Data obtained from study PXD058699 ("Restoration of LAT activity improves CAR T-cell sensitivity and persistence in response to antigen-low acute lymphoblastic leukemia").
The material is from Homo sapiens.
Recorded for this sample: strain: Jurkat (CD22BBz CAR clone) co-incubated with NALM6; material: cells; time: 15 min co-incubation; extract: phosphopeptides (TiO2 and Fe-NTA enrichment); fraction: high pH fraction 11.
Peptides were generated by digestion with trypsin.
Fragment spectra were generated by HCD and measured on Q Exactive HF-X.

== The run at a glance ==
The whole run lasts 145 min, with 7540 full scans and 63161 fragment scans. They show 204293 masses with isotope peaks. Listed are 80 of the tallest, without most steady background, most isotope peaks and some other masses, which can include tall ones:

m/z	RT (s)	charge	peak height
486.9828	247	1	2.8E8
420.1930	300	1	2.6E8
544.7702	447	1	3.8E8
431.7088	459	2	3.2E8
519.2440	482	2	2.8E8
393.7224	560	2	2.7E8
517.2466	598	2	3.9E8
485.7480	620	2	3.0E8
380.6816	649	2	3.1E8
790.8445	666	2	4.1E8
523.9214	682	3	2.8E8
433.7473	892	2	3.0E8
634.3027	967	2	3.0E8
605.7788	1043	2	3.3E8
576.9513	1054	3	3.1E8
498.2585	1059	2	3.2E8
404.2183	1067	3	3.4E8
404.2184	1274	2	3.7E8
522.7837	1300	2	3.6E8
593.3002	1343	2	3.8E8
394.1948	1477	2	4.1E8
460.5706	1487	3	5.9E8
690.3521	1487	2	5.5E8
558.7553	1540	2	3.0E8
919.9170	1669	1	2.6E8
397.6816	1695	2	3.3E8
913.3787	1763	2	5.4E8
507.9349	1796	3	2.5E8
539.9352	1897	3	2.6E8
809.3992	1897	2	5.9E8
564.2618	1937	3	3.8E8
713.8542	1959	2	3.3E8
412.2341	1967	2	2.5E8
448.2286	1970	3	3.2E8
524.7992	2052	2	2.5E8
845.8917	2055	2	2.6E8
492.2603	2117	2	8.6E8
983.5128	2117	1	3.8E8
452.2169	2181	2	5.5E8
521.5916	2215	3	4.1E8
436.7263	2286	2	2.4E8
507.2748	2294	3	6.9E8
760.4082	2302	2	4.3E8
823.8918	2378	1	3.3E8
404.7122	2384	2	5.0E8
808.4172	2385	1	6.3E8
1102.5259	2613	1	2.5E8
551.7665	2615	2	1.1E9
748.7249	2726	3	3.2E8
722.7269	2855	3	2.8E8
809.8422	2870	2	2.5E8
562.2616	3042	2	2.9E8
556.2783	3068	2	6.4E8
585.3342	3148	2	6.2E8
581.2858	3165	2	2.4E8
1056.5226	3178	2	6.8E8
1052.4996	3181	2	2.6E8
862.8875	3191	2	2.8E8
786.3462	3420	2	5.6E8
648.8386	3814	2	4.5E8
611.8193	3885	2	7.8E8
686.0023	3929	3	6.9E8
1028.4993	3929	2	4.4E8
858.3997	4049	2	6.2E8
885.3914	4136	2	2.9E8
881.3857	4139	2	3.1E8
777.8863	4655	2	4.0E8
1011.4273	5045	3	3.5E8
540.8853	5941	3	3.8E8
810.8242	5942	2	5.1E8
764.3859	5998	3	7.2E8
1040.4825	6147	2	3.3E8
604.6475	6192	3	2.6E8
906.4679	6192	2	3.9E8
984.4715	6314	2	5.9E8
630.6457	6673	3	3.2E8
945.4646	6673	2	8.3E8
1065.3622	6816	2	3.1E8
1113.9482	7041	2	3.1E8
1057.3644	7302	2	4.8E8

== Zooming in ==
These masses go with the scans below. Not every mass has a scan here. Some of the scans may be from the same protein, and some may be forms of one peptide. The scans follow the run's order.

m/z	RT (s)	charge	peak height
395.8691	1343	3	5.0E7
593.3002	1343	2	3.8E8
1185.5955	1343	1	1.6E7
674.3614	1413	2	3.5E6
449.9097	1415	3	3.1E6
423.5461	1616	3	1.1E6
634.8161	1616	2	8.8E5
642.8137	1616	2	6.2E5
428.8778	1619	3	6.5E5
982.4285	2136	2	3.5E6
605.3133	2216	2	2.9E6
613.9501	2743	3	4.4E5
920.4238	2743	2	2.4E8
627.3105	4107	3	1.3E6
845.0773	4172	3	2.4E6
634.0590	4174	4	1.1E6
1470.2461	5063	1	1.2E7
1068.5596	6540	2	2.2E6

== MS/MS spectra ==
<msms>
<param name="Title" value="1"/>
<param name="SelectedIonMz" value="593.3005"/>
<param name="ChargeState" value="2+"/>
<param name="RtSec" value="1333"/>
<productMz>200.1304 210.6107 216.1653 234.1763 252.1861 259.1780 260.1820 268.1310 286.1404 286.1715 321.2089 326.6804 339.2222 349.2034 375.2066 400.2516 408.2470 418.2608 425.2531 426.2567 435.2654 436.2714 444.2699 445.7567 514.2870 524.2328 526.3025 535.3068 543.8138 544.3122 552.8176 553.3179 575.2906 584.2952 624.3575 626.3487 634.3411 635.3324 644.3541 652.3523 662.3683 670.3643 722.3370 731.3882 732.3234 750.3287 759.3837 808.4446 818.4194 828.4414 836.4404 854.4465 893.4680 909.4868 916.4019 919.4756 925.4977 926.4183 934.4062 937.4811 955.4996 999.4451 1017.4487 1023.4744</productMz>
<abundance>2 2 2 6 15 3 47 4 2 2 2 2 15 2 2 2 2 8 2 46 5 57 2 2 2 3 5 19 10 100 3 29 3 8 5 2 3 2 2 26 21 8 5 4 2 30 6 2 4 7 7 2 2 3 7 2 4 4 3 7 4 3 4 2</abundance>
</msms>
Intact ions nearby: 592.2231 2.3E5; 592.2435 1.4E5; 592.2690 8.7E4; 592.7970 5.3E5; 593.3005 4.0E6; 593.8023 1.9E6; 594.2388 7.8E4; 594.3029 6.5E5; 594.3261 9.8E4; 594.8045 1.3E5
Proposed peptides:
* R(+6.02)PPS(+79.97)PEPSTK(+4.03)	0.99
Source protein: Spectrin beta chain, non-erythrocytic 1 (SPTBN1, Q01082)
Matched peaks: parent-H3PO4++ (544.31) | y4+ (436.27) | b2+ (260.18) | b4-H3PO4+ (426.26) | b6+ (750.33) | b6-H3PO4+ (652.35) | y6+ (662.37) | y2+ (252.19) | y3+ (339.22) | parent-H2O++ (584.30) | y4-H2O+ (418.26) | y8-H3PO4+ (828.44) | b9-H3PO4+ (937.48) | b8-H3PO4+ (836.44) | b8-H2O+ (916.40) | y2-H2O+ (234.18) | a6+ (722.34) | b9-H2O+ (1017.45) | y7-H3PO4+ (731.39) | internal-PST-H2O (268.13) | y8+ (926.42) | y9-H3PO4+ (925.50) | b4+ (524.23) | b8+ (934.41) | internal-PST (286.14) | b7-H3PO4++ (375.21) | b6-H2O+ (732.32) | y3-H2O+ (321.21) | y6-H2O+ (644.35) | y9+ (1023.47) | b6-H3PO4++ (326.68)

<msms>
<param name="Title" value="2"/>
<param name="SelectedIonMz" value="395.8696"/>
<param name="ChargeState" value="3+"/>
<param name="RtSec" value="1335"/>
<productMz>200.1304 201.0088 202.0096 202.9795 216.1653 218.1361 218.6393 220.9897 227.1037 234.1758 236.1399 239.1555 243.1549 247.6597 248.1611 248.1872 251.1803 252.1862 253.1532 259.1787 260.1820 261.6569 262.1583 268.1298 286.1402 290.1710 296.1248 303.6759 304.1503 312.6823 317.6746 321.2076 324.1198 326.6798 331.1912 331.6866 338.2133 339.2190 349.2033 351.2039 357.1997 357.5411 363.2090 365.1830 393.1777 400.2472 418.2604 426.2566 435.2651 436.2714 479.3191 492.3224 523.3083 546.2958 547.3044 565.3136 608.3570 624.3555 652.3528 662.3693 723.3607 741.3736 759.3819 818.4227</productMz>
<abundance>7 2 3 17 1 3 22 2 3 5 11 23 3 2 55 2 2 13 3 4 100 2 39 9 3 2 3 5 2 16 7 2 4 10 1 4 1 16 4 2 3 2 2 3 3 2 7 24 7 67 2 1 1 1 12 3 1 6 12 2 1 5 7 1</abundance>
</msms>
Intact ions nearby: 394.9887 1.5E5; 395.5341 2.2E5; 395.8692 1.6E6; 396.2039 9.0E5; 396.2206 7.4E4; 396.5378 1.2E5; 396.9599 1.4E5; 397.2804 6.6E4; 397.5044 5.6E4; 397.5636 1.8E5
Same neutral mass as scan 1, in a different charge state and at about the same time. The peaks in common include that scan's b2+, y2+, y3+, y4+ and y6+.
Proposed peptides:
* R(+6.02)PPS(+79.97)PEPSTK(+4.03)	0.99
Source protein: Spectrin beta chain, non-erythrocytic 1 (SPTBN1, Q01082)
Matched peaks: b2+ (260.18) | y4+ (436.27) | b5-H3PO4++ (262.16) | b4-H3PO4+ (426.26) | y4++ (218.64) | y3+ (339.22) | y2+ (252.19) | b6-H3PO4+ (652.35) | y5-H2O+ (547.30) | b6-H3PO4++ (326.68) | internal-PST-H2O (268.13) | y4-H2O+ (418.26) | y2-H2O+ (234.18) | y6++ (331.69) | internal-PE (227.10) | internal-PST (286.14) | b2-NH3+ (243.15) | y5+ (565.31) | y3-H2O+ (321.21) | parent-H3PO4+++ (363.21) | y6+ (662.37) | b5-H3PO4+ (523.31)

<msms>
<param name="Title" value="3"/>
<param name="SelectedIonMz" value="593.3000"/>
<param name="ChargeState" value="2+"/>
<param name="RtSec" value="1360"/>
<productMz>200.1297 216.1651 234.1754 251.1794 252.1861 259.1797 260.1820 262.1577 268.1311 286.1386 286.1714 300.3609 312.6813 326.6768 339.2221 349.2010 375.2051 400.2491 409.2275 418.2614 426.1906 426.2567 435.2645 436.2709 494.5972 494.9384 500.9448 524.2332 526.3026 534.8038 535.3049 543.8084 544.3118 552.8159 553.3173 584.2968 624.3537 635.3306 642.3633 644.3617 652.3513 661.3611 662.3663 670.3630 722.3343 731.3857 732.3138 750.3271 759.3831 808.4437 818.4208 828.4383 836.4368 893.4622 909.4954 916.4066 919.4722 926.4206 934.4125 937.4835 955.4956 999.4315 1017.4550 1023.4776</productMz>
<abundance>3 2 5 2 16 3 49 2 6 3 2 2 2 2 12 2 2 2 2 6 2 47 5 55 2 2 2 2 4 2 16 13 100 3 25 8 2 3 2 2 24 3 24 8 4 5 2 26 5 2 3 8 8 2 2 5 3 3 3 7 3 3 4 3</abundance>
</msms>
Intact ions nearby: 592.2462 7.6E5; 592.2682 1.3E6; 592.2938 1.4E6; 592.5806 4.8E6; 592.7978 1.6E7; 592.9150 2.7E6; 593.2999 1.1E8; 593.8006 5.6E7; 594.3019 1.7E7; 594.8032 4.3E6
Same precursor as scan 1 and at about the same time. Shared peaks include scan 1's b6+, b8+, y2+, y3+, y4+, y6+, y8+ and y9+.
Proposed peptides:
* R(+6.02)PPS(+79.97)PEPSTK(+4.03)	0.99
Source protein: Spectrin beta chain, non-erythrocytic 1 (SPTBN1, Q01082)
Matched peaks: parent-H3PO4++ (544.31) | y4+ (436.27) | b2+ (260.18) | b4-H3PO4+ (426.26) | b6+ (750.33) | y6+ (662.37) | b6-H3PO4+ (652.35) | y2+ (252.19) | y3+ (339.22) | parent-H2O++ (584.30) | b8-H3PO4+ (836.44) | y8-H3PO4+ (828.44) | b9-H3PO4+ (937.48) | internal-PST-H2O (268.13) | y4-H2O+ (418.26) | y2-H2O+ (234.18) | y7-H3PO4+ (731.39) | b8-H2O+ (916.41) | a6+ (722.33) | b9-H2O+ (1017.46) | y8+ (926.42) | b8+ (934.41) | internal-PST (286.14) | y9+ (1023.48) | y6-H2O+ (644.36) | b4+ (524.23) | b6-H2O+ (732.31) | b7-H3PO4++ (375.21) | b6-H3PO4++ (326.68) | b5-H3PO4++ (262.16)

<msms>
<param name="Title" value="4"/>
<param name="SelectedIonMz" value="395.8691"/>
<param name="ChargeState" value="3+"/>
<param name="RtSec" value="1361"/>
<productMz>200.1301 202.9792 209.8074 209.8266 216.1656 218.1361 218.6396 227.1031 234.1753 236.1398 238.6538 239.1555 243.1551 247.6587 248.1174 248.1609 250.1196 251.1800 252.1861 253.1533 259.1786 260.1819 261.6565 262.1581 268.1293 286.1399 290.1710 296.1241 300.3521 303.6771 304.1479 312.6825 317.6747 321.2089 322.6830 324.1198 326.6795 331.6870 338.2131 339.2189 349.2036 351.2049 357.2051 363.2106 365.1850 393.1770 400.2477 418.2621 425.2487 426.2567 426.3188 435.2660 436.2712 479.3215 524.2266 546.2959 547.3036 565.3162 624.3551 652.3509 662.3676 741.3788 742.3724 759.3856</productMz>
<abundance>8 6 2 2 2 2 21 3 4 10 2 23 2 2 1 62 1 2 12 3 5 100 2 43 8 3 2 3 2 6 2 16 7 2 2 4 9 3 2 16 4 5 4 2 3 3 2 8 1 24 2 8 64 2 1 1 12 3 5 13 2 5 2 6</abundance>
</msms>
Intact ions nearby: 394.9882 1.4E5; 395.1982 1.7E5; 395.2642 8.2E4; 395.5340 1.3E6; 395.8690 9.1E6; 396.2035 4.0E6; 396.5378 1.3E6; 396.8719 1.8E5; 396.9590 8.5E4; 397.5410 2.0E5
Same neutral mass as scan 3, at another charge and at about the same time. The peaks in common include that scan's b2+, y2+, y3+, y4+ and y6+.
Proposed peptides:
* R(+6.02)PPS(+79.97)PEPSTK(+4.03)	0.99
Source protein: Spectrin beta chain, non-erythrocytic 1 (SPTBN1, Q01082)
Matched peaks: b2+ (260.18) | y4+ (436.27) | b5-H3PO4++ (262.16) | b4-H3PO4+ (426.26) | y4++ (218.64) | y3+ (339.22) | b6-H3PO4+ (652.35) | y2+ (252.19) | y5-H2O+ (547.30) | b6-H3PO4++ (326.68) | y4-H2O+ (418.26) | internal-PST-H2O (268.13) | y2-H2O+ (234.18) | internal-PE (227.10) | internal-PST (286.14) | y6++ (331.69) | y5+ (565.32) | parent-H3PO4+++ (363.21) | y3-H2O+ (321.21) | b2-NH3+ (243.16) | y6-H2O++ (322.68) | y6+ (662.37)

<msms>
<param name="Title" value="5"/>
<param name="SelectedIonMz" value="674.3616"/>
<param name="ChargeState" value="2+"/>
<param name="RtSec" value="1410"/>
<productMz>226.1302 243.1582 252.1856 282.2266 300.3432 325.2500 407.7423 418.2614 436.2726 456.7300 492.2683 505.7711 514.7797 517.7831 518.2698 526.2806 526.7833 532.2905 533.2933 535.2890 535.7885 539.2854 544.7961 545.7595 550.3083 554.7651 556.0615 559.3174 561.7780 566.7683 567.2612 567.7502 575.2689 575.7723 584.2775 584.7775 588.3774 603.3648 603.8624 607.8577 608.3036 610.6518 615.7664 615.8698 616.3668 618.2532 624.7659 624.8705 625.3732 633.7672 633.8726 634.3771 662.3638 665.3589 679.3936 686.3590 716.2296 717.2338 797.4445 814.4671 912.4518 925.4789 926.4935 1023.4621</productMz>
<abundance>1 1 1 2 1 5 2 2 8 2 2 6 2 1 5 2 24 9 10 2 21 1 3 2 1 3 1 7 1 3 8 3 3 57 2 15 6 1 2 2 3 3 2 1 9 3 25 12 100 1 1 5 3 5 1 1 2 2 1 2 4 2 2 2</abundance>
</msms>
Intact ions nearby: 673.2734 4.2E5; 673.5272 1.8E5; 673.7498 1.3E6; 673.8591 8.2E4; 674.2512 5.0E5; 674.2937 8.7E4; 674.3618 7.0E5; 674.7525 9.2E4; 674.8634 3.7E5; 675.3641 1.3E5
Compared with scan 2, this peptide measures about 162.12 Da heavier. The peaks in common include that scan's y2+, y4+ and y6+.
Proposed peptides:
* R(+6.02)R(+6.02)PPS(+79.97)PEPSTK(+4.03)	0.99
Source protein: Spectrin beta chain, non-erythrocytic 1 (SPTBN1, Q01082)
Matched peaks: parent-H3PO4++ (625.37) | y10-NH3++ (584.78) | y4+ (436.27) | b5-H3PO4+ (588.38) | b2+ (325.25) | parent-H2O++ (665.36) | b7+ (912.45) | y6+ (662.36) | y9-H3PO4+ (925.48) | y4-H2O+ (418.26) | y9+ (1023.46) | b7++ (456.73) | b7-H3PO4+ (814.47) | b7-H3PO4++ (407.74) | y2+ (252.19) | b10-H3PO4++ (550.31) | b5+ (686.36)

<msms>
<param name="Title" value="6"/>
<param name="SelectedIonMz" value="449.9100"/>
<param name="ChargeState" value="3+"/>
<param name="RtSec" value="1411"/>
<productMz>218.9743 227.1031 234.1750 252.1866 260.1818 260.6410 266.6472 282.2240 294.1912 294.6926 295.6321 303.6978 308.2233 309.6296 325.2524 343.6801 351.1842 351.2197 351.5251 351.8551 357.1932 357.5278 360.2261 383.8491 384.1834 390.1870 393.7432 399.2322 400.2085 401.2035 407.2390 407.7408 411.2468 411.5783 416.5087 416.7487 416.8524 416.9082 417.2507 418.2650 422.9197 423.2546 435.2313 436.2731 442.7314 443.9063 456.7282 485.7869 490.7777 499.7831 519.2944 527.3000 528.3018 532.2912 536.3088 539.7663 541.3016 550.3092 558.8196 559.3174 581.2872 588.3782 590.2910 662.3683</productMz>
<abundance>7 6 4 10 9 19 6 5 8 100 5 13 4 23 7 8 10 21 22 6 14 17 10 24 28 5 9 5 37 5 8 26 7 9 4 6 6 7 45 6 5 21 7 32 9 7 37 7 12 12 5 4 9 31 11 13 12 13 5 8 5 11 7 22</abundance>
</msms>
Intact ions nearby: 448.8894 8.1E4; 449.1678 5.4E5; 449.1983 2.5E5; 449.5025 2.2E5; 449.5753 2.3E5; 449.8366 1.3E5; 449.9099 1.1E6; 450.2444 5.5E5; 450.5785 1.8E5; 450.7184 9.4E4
The same neutral mass as scan 5, at another charge and at about the same time. Shared peaks include that scan's b2+, b7++, y2+, y4+ and y6+.
Proposed peptides:
* R(+6.02)R(+6.02)PPS(+79.97)PEPSTK(+4.03)	0.99
Source protein: Spectrin beta chain, non-erythrocytic 1 (SPTBN1, Q01082)
Matched peaks: b5-H3PO4++ (294.69) | parent-H3PO4+++ (417.25) | b7++ (456.73) | y4+ (436.27) | b7-H3PO4++ (407.74) | y6+ (662.37) | b10-H3PO4++ (550.31) | b9-H2O++ (539.77) | b9-H3PO4++ (499.78) | b5-H3PO4+ (588.38) | y2+ (252.19) | b4++ (260.18) | b5++ (343.68) | b2+ (325.25) | parent-H2O+++ (443.91) | b10-H2O++ (590.29) | internal-PE (227.10) | y4-H2O+ (418.27) | y2-H2O+ (234.18) | b2-NH3+ (308.22)

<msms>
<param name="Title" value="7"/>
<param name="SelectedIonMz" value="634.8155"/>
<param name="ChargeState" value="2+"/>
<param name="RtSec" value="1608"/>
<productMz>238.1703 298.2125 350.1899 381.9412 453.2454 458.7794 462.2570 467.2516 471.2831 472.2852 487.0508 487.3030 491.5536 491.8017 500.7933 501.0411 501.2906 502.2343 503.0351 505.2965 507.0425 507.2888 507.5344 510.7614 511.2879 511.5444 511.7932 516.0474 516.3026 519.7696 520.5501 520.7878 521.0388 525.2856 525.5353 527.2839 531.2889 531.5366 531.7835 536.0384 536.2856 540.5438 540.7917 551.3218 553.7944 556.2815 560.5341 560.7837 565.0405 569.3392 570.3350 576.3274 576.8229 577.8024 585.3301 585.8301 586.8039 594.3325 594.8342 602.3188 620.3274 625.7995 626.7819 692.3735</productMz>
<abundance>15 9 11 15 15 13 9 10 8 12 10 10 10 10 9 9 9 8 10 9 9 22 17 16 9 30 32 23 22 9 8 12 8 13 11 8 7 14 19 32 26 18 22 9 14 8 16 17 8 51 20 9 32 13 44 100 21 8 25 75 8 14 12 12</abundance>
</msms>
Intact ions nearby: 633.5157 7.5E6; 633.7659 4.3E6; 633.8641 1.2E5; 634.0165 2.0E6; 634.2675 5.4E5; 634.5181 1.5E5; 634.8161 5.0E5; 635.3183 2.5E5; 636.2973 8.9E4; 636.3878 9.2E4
Proposed peptides:
* MPAR(+6.02)AS(+79.97)PPHSK(+4.03)	0.99
Source protein: Fibrosin-1-like protein (FBRSL1, Q9HCM7)
Matched peaks: parent-H3PO4++ (585.83) | b6-H3PO4+ (602.32) | y5+ (569.34) | y10-NH3++ (560.78) | b10-H3PO4++ (510.76) | y2+ (238.17) | parent-H2O++ (625.80) | y4+ (472.29) | b7-H3PO4++ (350.19) | b9-H3PO4++ (467.25) | b4+ (462.26) | y5-H2O+ (551.32)

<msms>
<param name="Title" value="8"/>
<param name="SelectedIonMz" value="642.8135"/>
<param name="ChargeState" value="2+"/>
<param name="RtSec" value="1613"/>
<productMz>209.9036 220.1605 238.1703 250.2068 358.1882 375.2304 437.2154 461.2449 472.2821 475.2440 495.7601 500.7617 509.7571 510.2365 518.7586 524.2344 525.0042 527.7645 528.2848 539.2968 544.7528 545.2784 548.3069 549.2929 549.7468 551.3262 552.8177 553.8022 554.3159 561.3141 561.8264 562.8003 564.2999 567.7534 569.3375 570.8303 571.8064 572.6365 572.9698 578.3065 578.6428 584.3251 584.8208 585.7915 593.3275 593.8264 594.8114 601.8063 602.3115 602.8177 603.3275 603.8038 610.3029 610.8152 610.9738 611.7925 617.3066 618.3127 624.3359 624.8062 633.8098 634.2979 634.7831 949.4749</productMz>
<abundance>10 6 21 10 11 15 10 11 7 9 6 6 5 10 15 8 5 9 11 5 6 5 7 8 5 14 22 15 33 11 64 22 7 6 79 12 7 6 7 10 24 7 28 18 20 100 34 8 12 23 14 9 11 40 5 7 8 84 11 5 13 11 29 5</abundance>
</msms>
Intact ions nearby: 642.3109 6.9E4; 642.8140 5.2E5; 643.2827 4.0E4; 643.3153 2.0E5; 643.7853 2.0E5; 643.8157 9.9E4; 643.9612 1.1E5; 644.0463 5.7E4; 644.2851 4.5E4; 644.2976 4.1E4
Compared with scan 7, this peptide measures about 16.00 Da heavier. The peaks in common include that scan's y2+, y4+ and y5+.
Proposed peptides:
* M(+15.99)PAR(+6.02)AS(+79.97)PPHSK(+4.03)	0.99
Source protein: Fibrosin-1-like protein (FBRSL1, Q9HCM7)
Matched peaks: parent-H3PO4++ (593.83) | b6-H3PO4+ (618.31) | y5+ (569.34) | parent-CH4SO++ (610.82) | y2+ (238.17) | b10-H3PO4++ (518.76) | y3+ (375.23) | y5-H2O+ (551.33) | parent-H2O++ (633.81) | parent-NH3++ (634.30) | b7-H3PO4++ (358.19) | b9-H3PO4++ (475.24) | b5+ (549.29) | b9++ (524.23) | y4+ (472.28) | b10++ (567.75) | y2-H2O+ (220.16) | b9-H3PO4+ (949.47)

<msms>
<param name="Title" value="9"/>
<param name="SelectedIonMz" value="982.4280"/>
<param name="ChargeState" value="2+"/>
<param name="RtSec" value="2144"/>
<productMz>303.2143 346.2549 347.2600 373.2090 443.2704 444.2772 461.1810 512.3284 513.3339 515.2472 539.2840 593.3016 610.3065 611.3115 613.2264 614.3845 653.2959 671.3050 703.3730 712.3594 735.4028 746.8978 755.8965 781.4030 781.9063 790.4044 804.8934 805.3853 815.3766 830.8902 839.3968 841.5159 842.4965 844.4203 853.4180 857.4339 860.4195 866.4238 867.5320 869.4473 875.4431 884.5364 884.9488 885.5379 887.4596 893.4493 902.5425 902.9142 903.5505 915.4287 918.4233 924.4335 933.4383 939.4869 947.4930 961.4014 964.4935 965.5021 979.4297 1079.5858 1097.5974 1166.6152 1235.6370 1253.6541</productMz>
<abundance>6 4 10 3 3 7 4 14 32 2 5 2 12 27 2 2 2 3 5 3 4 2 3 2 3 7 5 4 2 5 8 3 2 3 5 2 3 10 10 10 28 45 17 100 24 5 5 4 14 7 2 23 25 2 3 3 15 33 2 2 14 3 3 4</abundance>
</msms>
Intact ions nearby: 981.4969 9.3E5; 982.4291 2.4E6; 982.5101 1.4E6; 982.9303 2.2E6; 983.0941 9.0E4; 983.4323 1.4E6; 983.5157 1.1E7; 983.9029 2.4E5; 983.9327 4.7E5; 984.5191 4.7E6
Proposed peptides:
* TSS(+79.97)KESS(+79.97)PIPSPTSDRK	0.80
* TSS(+79.97)KES(+79.97)SPIPSPTSDRK	0.10
* T(+79.97)SSKESS(+79.97)PIPSPTSDRK	0.05
Source protein: Spectrin beta chain, non-erythrocytic 1 (SPTBN1, Q01082)
Matched peaks, assuming the first: parent-H3PO4++ (933.44) | y8+ (887.46) | y10+ (1097.60) | y8-H2O+ (869.45) | y15-H3PO4++ (839.40) | y7+ (790.40) | y2+ (303.21) | y14++ (804.89) | y6+ (703.37) | y12-H3PO4+ (1253.65) | y14-H3PO4++ (755.90) | y11-H3PO4+ (1166.62) | b5-H3PO4+ (515.25) | y10-H2O+ (1079.59) | b5+ (613.23)

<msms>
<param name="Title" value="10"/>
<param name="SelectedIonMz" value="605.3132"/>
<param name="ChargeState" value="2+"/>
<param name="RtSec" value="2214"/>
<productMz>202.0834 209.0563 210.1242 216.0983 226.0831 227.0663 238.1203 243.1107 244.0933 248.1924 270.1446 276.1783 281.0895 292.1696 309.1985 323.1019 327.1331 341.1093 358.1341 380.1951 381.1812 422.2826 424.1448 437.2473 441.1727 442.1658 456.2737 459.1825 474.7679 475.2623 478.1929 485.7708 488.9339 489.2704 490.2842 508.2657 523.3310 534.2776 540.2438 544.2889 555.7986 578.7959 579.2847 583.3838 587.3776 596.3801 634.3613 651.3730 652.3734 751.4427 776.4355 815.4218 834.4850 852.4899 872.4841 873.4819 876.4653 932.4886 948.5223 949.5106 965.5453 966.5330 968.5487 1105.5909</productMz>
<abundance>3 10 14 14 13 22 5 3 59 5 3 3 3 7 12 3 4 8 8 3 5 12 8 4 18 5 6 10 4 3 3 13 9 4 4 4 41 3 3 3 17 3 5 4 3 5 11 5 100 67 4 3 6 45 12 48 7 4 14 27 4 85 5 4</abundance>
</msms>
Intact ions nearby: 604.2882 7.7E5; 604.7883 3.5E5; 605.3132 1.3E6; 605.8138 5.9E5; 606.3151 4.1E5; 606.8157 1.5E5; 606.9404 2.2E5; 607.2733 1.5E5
Proposed peptides:
* DQNTVETLQR(+6.02)	0.99
Source protein: Spectrin beta chain, non-erythrocytic 1 (SPTBN1, Q01082)
Matched peaks: y5+ (652.37) | y8+ (966.53) | y6+ (751.44) | b2+ (244.09) | y7+ (852.49) | y4+ (523.33) | y8-NH3+ (949.51) | b2-NH3+ (227.07) | b4-H2O+ (441.17) | a2+ (216.10) | y8-H2O+ (948.52) | b2-H2O+ (226.08) | y2+ (309.20) | y3+ (422.28) | y5-H2O+ (634.36) | b4+ (459.18) | b3-NH3+ (341.11) | b3+ (358.13) | y2-NH3+ (292.17) | y7-H2O+ (834.49) | y8-H2O++ (474.77) | internal-QN (243.11) | b5-H2O+ (540.24)

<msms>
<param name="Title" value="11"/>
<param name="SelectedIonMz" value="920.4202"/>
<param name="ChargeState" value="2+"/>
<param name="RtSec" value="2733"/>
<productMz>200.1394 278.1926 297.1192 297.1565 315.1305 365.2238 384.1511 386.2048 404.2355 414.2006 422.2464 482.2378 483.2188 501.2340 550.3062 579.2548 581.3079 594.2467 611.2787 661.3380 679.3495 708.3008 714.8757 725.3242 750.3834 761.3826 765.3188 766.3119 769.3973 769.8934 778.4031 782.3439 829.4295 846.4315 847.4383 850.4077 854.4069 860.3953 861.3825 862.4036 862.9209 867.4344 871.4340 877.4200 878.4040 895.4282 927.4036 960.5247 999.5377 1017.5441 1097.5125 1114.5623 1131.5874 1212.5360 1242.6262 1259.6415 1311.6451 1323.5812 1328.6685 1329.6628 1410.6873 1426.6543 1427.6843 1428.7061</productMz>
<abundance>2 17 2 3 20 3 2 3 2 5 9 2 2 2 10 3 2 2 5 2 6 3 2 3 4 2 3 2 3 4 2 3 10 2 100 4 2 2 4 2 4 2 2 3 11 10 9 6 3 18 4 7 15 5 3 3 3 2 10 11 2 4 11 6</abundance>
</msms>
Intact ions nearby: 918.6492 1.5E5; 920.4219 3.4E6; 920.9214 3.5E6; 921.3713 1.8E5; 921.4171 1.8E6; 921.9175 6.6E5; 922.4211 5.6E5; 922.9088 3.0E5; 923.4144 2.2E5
Proposed peptides:
* GEQVS(+79.97)QNGLPAEQGSPR(+6.02)	0.99
Source protein: Spectrin beta chain, non-erythrocytic 1 (SPTBN1, Q01082)
Matched peaks: y8+ (847.44) | b3+ (315.13) | y10+ (1017.54) | y2+ (278.19) | y11+ (1131.59) | y13-H3PO4+ isotope (1329.66) | b9-H3PO4+ (895.43) | y13-H3PO4+ (1328.67) | y8-H2O+ (829.43) | y5+ (550.31) | y4+ (422.25) | y11-NH3+ (1114.56) | y6+ (679.35) | y9+ (960.52) | b6-H3PO4+ (611.28) | b4+ (414.20) | y7+ (750.38) | y13+ (1426.65) | y12+ (1259.64) | y12-NH3+ (1242.63) | y10-H2O+ (999.54) | y3+ (365.22) | b7-H3PO4+ (725.32) | b8-H3PO4+ (782.34) | a4+ (386.20) | parent-H3PO4++ (871.43) | b5-H3PO4+ (483.22) | y4-H2O+ (404.24) | y15-H3PO4++ (778.40) | y6-H2O+ (661.34) | b3-H2O+ (297.12)

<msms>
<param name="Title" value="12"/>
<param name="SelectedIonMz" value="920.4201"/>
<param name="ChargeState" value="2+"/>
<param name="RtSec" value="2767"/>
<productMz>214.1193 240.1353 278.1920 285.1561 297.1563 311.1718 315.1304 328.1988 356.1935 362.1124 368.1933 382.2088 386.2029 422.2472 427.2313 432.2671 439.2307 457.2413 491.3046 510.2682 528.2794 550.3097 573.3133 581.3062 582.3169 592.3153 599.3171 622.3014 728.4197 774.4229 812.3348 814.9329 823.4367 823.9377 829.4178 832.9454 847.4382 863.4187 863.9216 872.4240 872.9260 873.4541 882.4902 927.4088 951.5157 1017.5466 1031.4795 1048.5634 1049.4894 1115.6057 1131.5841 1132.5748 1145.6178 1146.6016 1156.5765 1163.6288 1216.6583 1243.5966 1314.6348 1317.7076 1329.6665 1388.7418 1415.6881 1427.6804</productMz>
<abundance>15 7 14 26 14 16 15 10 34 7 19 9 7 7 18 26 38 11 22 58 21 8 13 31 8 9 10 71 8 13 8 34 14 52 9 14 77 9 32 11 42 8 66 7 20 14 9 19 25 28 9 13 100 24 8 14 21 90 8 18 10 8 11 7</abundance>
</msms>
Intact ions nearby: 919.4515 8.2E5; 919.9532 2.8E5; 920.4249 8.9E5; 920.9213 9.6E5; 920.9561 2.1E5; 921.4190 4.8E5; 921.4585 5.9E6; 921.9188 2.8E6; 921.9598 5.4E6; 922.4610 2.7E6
Same precursor as scan 11. Shared peaks include scan 11's b3+, y2+, y4+, y5+, y8+, y10+ and y11+.
Proposed peptides:
* GEQVS(+79.97)QNGLPAEQGSPR(+6.02)	0.75
Source protein: Spectrin beta chain, non-erythrocytic 1 (SPTBN1, Q01082), if the peptide is right
Matched peaks: y8+ (847.44) | b3+ (315.13) | y10+ (1017.55) | y2+ (278.19) | y11+ (1131.58) | y8-H2O+ (829.42) | y5+ (550.31) | y4+ (422.25)

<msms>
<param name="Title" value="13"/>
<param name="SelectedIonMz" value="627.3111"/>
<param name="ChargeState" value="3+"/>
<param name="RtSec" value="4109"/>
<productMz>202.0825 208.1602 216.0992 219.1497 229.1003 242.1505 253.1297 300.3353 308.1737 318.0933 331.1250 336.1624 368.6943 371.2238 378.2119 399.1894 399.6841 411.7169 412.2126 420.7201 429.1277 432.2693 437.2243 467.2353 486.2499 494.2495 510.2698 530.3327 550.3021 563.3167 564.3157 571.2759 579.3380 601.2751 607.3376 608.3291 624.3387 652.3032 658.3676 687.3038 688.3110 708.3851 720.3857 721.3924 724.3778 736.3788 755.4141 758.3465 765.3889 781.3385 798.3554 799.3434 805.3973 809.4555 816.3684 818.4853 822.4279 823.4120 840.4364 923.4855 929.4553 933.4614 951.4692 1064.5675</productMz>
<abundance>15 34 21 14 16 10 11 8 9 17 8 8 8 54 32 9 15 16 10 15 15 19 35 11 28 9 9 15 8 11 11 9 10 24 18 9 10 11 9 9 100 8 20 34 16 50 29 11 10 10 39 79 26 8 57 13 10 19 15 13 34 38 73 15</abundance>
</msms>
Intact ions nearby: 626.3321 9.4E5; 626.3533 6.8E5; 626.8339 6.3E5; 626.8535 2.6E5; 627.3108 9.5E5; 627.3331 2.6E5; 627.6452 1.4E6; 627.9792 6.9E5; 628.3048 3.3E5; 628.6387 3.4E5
Proposed peptides:
* WLHGLESQIQSDDYGK(+4.03)	0.99
Source protein: Spectrin beta chain, non-erythrocytic 1 (SPTBN1, Q01082)
Matched peaks: y6+ (688.31) | y7-NH3+ (799.34) | b8+ (951.47) | y7+ (816.37) | y3+ (371.22) | b6+ (736.38) | y7-H2O+ (798.36) | b8-H2O+ (933.46) | y2+ (208.16) | y8+ (929.46) | y4+ (486.25) | b7-H2O+ (805.40) | y5+ (601.28) | internal-SQ (216.10) | b7+ (823.41) | b5+ (607.34) | internal-SDD (318.09) | b9+ (1064.57) | y7-H2O++ (399.68) | b8-H2O++ (467.24) | b7++ (412.21) | internal-QI (242.15) | a5+ (579.34) | b4+ (494.25) | internal-LHG (308.17) | a6+ (708.39) | b6++ (368.69) | internal-QSD (331.13)

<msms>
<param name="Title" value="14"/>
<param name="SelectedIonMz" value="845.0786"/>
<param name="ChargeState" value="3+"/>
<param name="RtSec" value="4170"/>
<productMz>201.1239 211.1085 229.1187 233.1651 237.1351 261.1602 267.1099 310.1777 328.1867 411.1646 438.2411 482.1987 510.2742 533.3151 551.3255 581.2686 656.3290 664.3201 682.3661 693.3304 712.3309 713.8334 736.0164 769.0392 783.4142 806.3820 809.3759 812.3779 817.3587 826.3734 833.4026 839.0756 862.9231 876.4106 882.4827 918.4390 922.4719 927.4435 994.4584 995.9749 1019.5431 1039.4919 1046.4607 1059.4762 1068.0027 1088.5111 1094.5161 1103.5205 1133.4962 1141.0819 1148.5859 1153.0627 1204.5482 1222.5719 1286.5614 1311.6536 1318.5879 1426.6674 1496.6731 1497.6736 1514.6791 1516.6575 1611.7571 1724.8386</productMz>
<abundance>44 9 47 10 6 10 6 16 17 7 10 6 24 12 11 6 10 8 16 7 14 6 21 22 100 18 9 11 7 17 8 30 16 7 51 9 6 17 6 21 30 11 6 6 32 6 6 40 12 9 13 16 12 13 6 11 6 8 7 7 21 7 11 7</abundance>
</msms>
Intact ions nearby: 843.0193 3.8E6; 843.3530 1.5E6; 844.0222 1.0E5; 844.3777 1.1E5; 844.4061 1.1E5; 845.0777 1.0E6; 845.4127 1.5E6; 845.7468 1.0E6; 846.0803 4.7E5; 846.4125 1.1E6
Proposed peptides:
* EVVAGSHELGQDYEHVTMLQER(+6.02)	0.99
Source protein: Spectrin beta chain, non-erythrocytic 1 (SPTBN1, Q01082)
Matched peaks: y6+ (783.41) | y7+ (882.48) | b2+ (229.12) | a2+ (201.12) | y19++ (1103.52) | y18++ (1068.00) | parent-H2O+++ (839.08) | y8+ (1019.54) | y8++ (510.27) | y20+++ (769.04) | y16++ (995.97) | y19+++ (736.02) | b14+ (1514.68) | y13++ (806.38) | y15++ (927.44) | b3+ (328.19) | b15++ (826.37) | y20++ (1153.06) | y5+ (682.37) | y14++ (862.92) | b12+ (1222.57) | y9+ (1148.59) | y4-H2O+ (533.32) | y4+ (551.33) | y13+ (1611.76) | y17++ (1039.49) | y10+ (1311.65) | y3+ (438.24) | y10++ (656.33) | b2-H2O+ (211.11) | b8+ (809.38) | y15-H2O++ (918.44) | y11+ (1426.67) | y14+ (1724.84) | b14-H2O+ isotope (1497.67) | b14-H2O+ (1496.67) | internal-GSHE (411.16) | internal-HE (267.11) | b9+ (922.47) | y19-H2O++ (1094.52) | internal-HV (237.14)

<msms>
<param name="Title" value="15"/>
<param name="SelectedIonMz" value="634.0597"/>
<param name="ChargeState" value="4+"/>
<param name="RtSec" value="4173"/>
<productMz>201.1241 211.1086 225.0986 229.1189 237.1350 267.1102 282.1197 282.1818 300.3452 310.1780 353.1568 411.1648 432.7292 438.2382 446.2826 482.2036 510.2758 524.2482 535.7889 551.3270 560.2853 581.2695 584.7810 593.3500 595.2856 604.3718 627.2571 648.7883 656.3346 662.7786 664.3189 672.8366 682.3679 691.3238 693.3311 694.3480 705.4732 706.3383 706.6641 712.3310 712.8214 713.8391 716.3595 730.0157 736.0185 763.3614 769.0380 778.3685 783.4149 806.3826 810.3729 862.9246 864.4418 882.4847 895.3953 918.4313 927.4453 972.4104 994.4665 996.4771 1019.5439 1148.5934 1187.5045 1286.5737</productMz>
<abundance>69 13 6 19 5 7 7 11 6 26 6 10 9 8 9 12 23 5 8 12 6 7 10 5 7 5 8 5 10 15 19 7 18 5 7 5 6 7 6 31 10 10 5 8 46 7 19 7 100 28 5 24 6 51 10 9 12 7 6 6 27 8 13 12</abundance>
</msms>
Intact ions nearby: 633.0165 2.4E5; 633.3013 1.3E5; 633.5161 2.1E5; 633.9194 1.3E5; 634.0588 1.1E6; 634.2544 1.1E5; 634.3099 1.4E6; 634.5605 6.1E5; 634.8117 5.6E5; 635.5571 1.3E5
The same neutral mass as scan 14, in a different charge state and at about the same time. Recurring here: scan 14's y8++, y9+, y10++, y13++, y14++, y15++, y19+++ and y20+++.
Proposed peptides:
* EVVAGSHELGQDYEHVTMLQER(+6.02)	0.99
Source protein: Spectrin beta chain, non-erythrocytic 1 (SPTBN1, Q01082)
Matched peaks: y6+ (783.41) | a2+ (201.12) | y7+ (882.48) | y19+++ (736.02) | y18+++ (712.33) | y13++ (806.38) | y8+ (1019.54) | y14++ (862.92) | y8++ (510.28) | y16+++ (664.32) | b2+ (229.12) | y20+++ (769.04) | y5+ (682.37) | b2-H2O+ (211.11) | y15++ (927.45) | y4+ (551.33) | y10++ (656.33) | y11++ (713.84) | internal-GSHE (411.16) | y15-H2O++ (918.43) | y3+ (438.24) | y9+ (1148.59) | internal-HE (267.11) | internal-GSH (282.12) | internal-AGSH (353.16) | internal-SH (225.10) | internal-HV (237.14)

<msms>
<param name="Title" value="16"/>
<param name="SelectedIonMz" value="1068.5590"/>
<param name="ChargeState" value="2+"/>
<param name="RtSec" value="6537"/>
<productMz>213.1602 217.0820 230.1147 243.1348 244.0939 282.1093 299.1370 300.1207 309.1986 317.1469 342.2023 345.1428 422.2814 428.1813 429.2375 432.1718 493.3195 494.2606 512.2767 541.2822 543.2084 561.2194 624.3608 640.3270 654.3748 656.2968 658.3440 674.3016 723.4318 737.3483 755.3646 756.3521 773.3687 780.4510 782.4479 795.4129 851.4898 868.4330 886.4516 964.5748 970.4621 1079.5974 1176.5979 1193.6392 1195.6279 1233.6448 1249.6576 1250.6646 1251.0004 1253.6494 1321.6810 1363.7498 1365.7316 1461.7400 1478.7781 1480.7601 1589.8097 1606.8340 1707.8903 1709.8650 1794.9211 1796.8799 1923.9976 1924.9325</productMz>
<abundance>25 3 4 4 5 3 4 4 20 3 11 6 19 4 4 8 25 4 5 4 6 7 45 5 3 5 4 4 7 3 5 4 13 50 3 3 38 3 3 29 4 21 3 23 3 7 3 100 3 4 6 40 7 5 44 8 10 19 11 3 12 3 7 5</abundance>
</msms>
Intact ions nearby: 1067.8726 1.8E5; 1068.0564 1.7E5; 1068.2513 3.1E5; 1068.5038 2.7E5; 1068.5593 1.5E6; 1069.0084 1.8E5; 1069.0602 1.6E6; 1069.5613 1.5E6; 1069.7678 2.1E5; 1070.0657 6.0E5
Proposed peptides:
* VIESTQDLGNDLAGVMALQR(+6.02)	0.99
Source protein: Spectrin beta chain, non-erythrocytic 1 (SPTBN1, Q01082)
Matched peaks: y12+ (1250.66) | y7+ (780.45) | y5+ (624.36) | y14+ (1478.78) | y13+ (1363.75) | y8+ (851.49) | y9+ (964.57) | b2+ (213.16) | y4+ (493.32) | y11+ (1193.64) | y10+ (1079.60) | y2+ (309.20) | y15+ (1606.83) | y3+ (422.28) | b7+ (773.37) | y17+ (1794.92) | y16+ (1707.89) | b3+ (342.20) | y15-NH3+ (1589.81) | internal-STQD (432.17) | y6+ (723.43) | y12-NH3+ (1233.64) | internal-TQD (345.14) | b5-H2O+ (512.28) | internal-QD (244.09) | y14-NH3+ (1461.74) | b7-H2O+ (755.36) | b6-H2O+ (640.33) | b7-NH3+ (756.35) | b4+ (429.24) | b6+ (658.34) | internal-TQ (230.11) | internal-STQ-H2O (299.14) | internal-IE (243.13) | b8+ (886.45) | internal-ES (217.08) | y15-NH3++ (795.41) | b8-H2O+ (868.43) | internal-STQ (317.15)

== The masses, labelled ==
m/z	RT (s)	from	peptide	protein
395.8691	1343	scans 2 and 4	R(+6.02)PPS(+79.97)PEPSTK(+4.03)	SPTBN1
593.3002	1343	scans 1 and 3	R(+6.02)PPS(+79.97)PEPSTK(+4.03)	SPTBN1
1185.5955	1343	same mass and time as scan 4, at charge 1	R(+6.02)PPS(+79.97)PEPSTK(+4.03)	SPTBN1
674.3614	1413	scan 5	R(+6.02)R(+6.02)PPS(+79.97)PEPSTK(+4.03)	SPTBN1
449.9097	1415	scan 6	R(+6.02)R(+6.02)PPS(+79.97)PEPSTK(+4.03)	SPTBN1
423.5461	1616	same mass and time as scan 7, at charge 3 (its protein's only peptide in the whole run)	MPAR(+6.02)AS(+79.97)PPHSK(+4.03)	FBRSL1 (rests on one peptide)
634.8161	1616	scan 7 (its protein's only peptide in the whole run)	MPAR(+6.02)AS(+79.97)PPHSK(+4.03)	FBRSL1 (rests on one peptide)
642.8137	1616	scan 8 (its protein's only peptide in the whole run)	M(+15.99)PAR(+6.02)AS(+79.97)PPHSK(+4.03)	FBRSL1 (rests on one peptide)
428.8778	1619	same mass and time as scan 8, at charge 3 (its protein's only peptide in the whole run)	M(+15.99)PAR(+6.02)AS(+79.97)PPHSK(+4.03)	FBRSL1 (rests on one peptide)
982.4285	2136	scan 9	TSS(+79.97)KESS(+79.97)PIPSPTSDRK (site uncertain)	SPTBN1
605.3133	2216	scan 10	DQNTVETLQR(+6.02)	SPTBN1
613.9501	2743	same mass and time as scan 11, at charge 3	GEQVS(+79.97)QNGLPAEQGSPR(+6.02)	SPTBN1
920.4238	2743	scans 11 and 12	GEQVS(+79.97)QNGLPAEQGSPR(+6.02)	SPTBN1
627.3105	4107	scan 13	WLHGLESQIQSDDYGK(+4.03)	SPTBN1
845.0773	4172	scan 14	EVVAGSHELGQDYEHVTMLQER(+6.02)	SPTBN1
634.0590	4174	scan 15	EVVAGSHELGQDYEHVTMLQER(+6.02)	SPTBN1
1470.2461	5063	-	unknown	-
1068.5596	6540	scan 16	VIESTQDLGNDLAGVMALQR(+6.02)	SPTBN1

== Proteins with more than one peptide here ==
- Scans 1, 2, 3, 4, 5, 6, 9, 10, 11, 13, 14, 15 and 16: 8 peptides of Spectrin beta chain, non-erythrocytic 1 (SPTBN1, Q01082). These scans cover residues 977-996, 1395-1410, 1718-1739, 1835-1844, 2098-2108, 2124-2140 and 2159-2175 of its 2364 residues. Scan 12 may belong here too.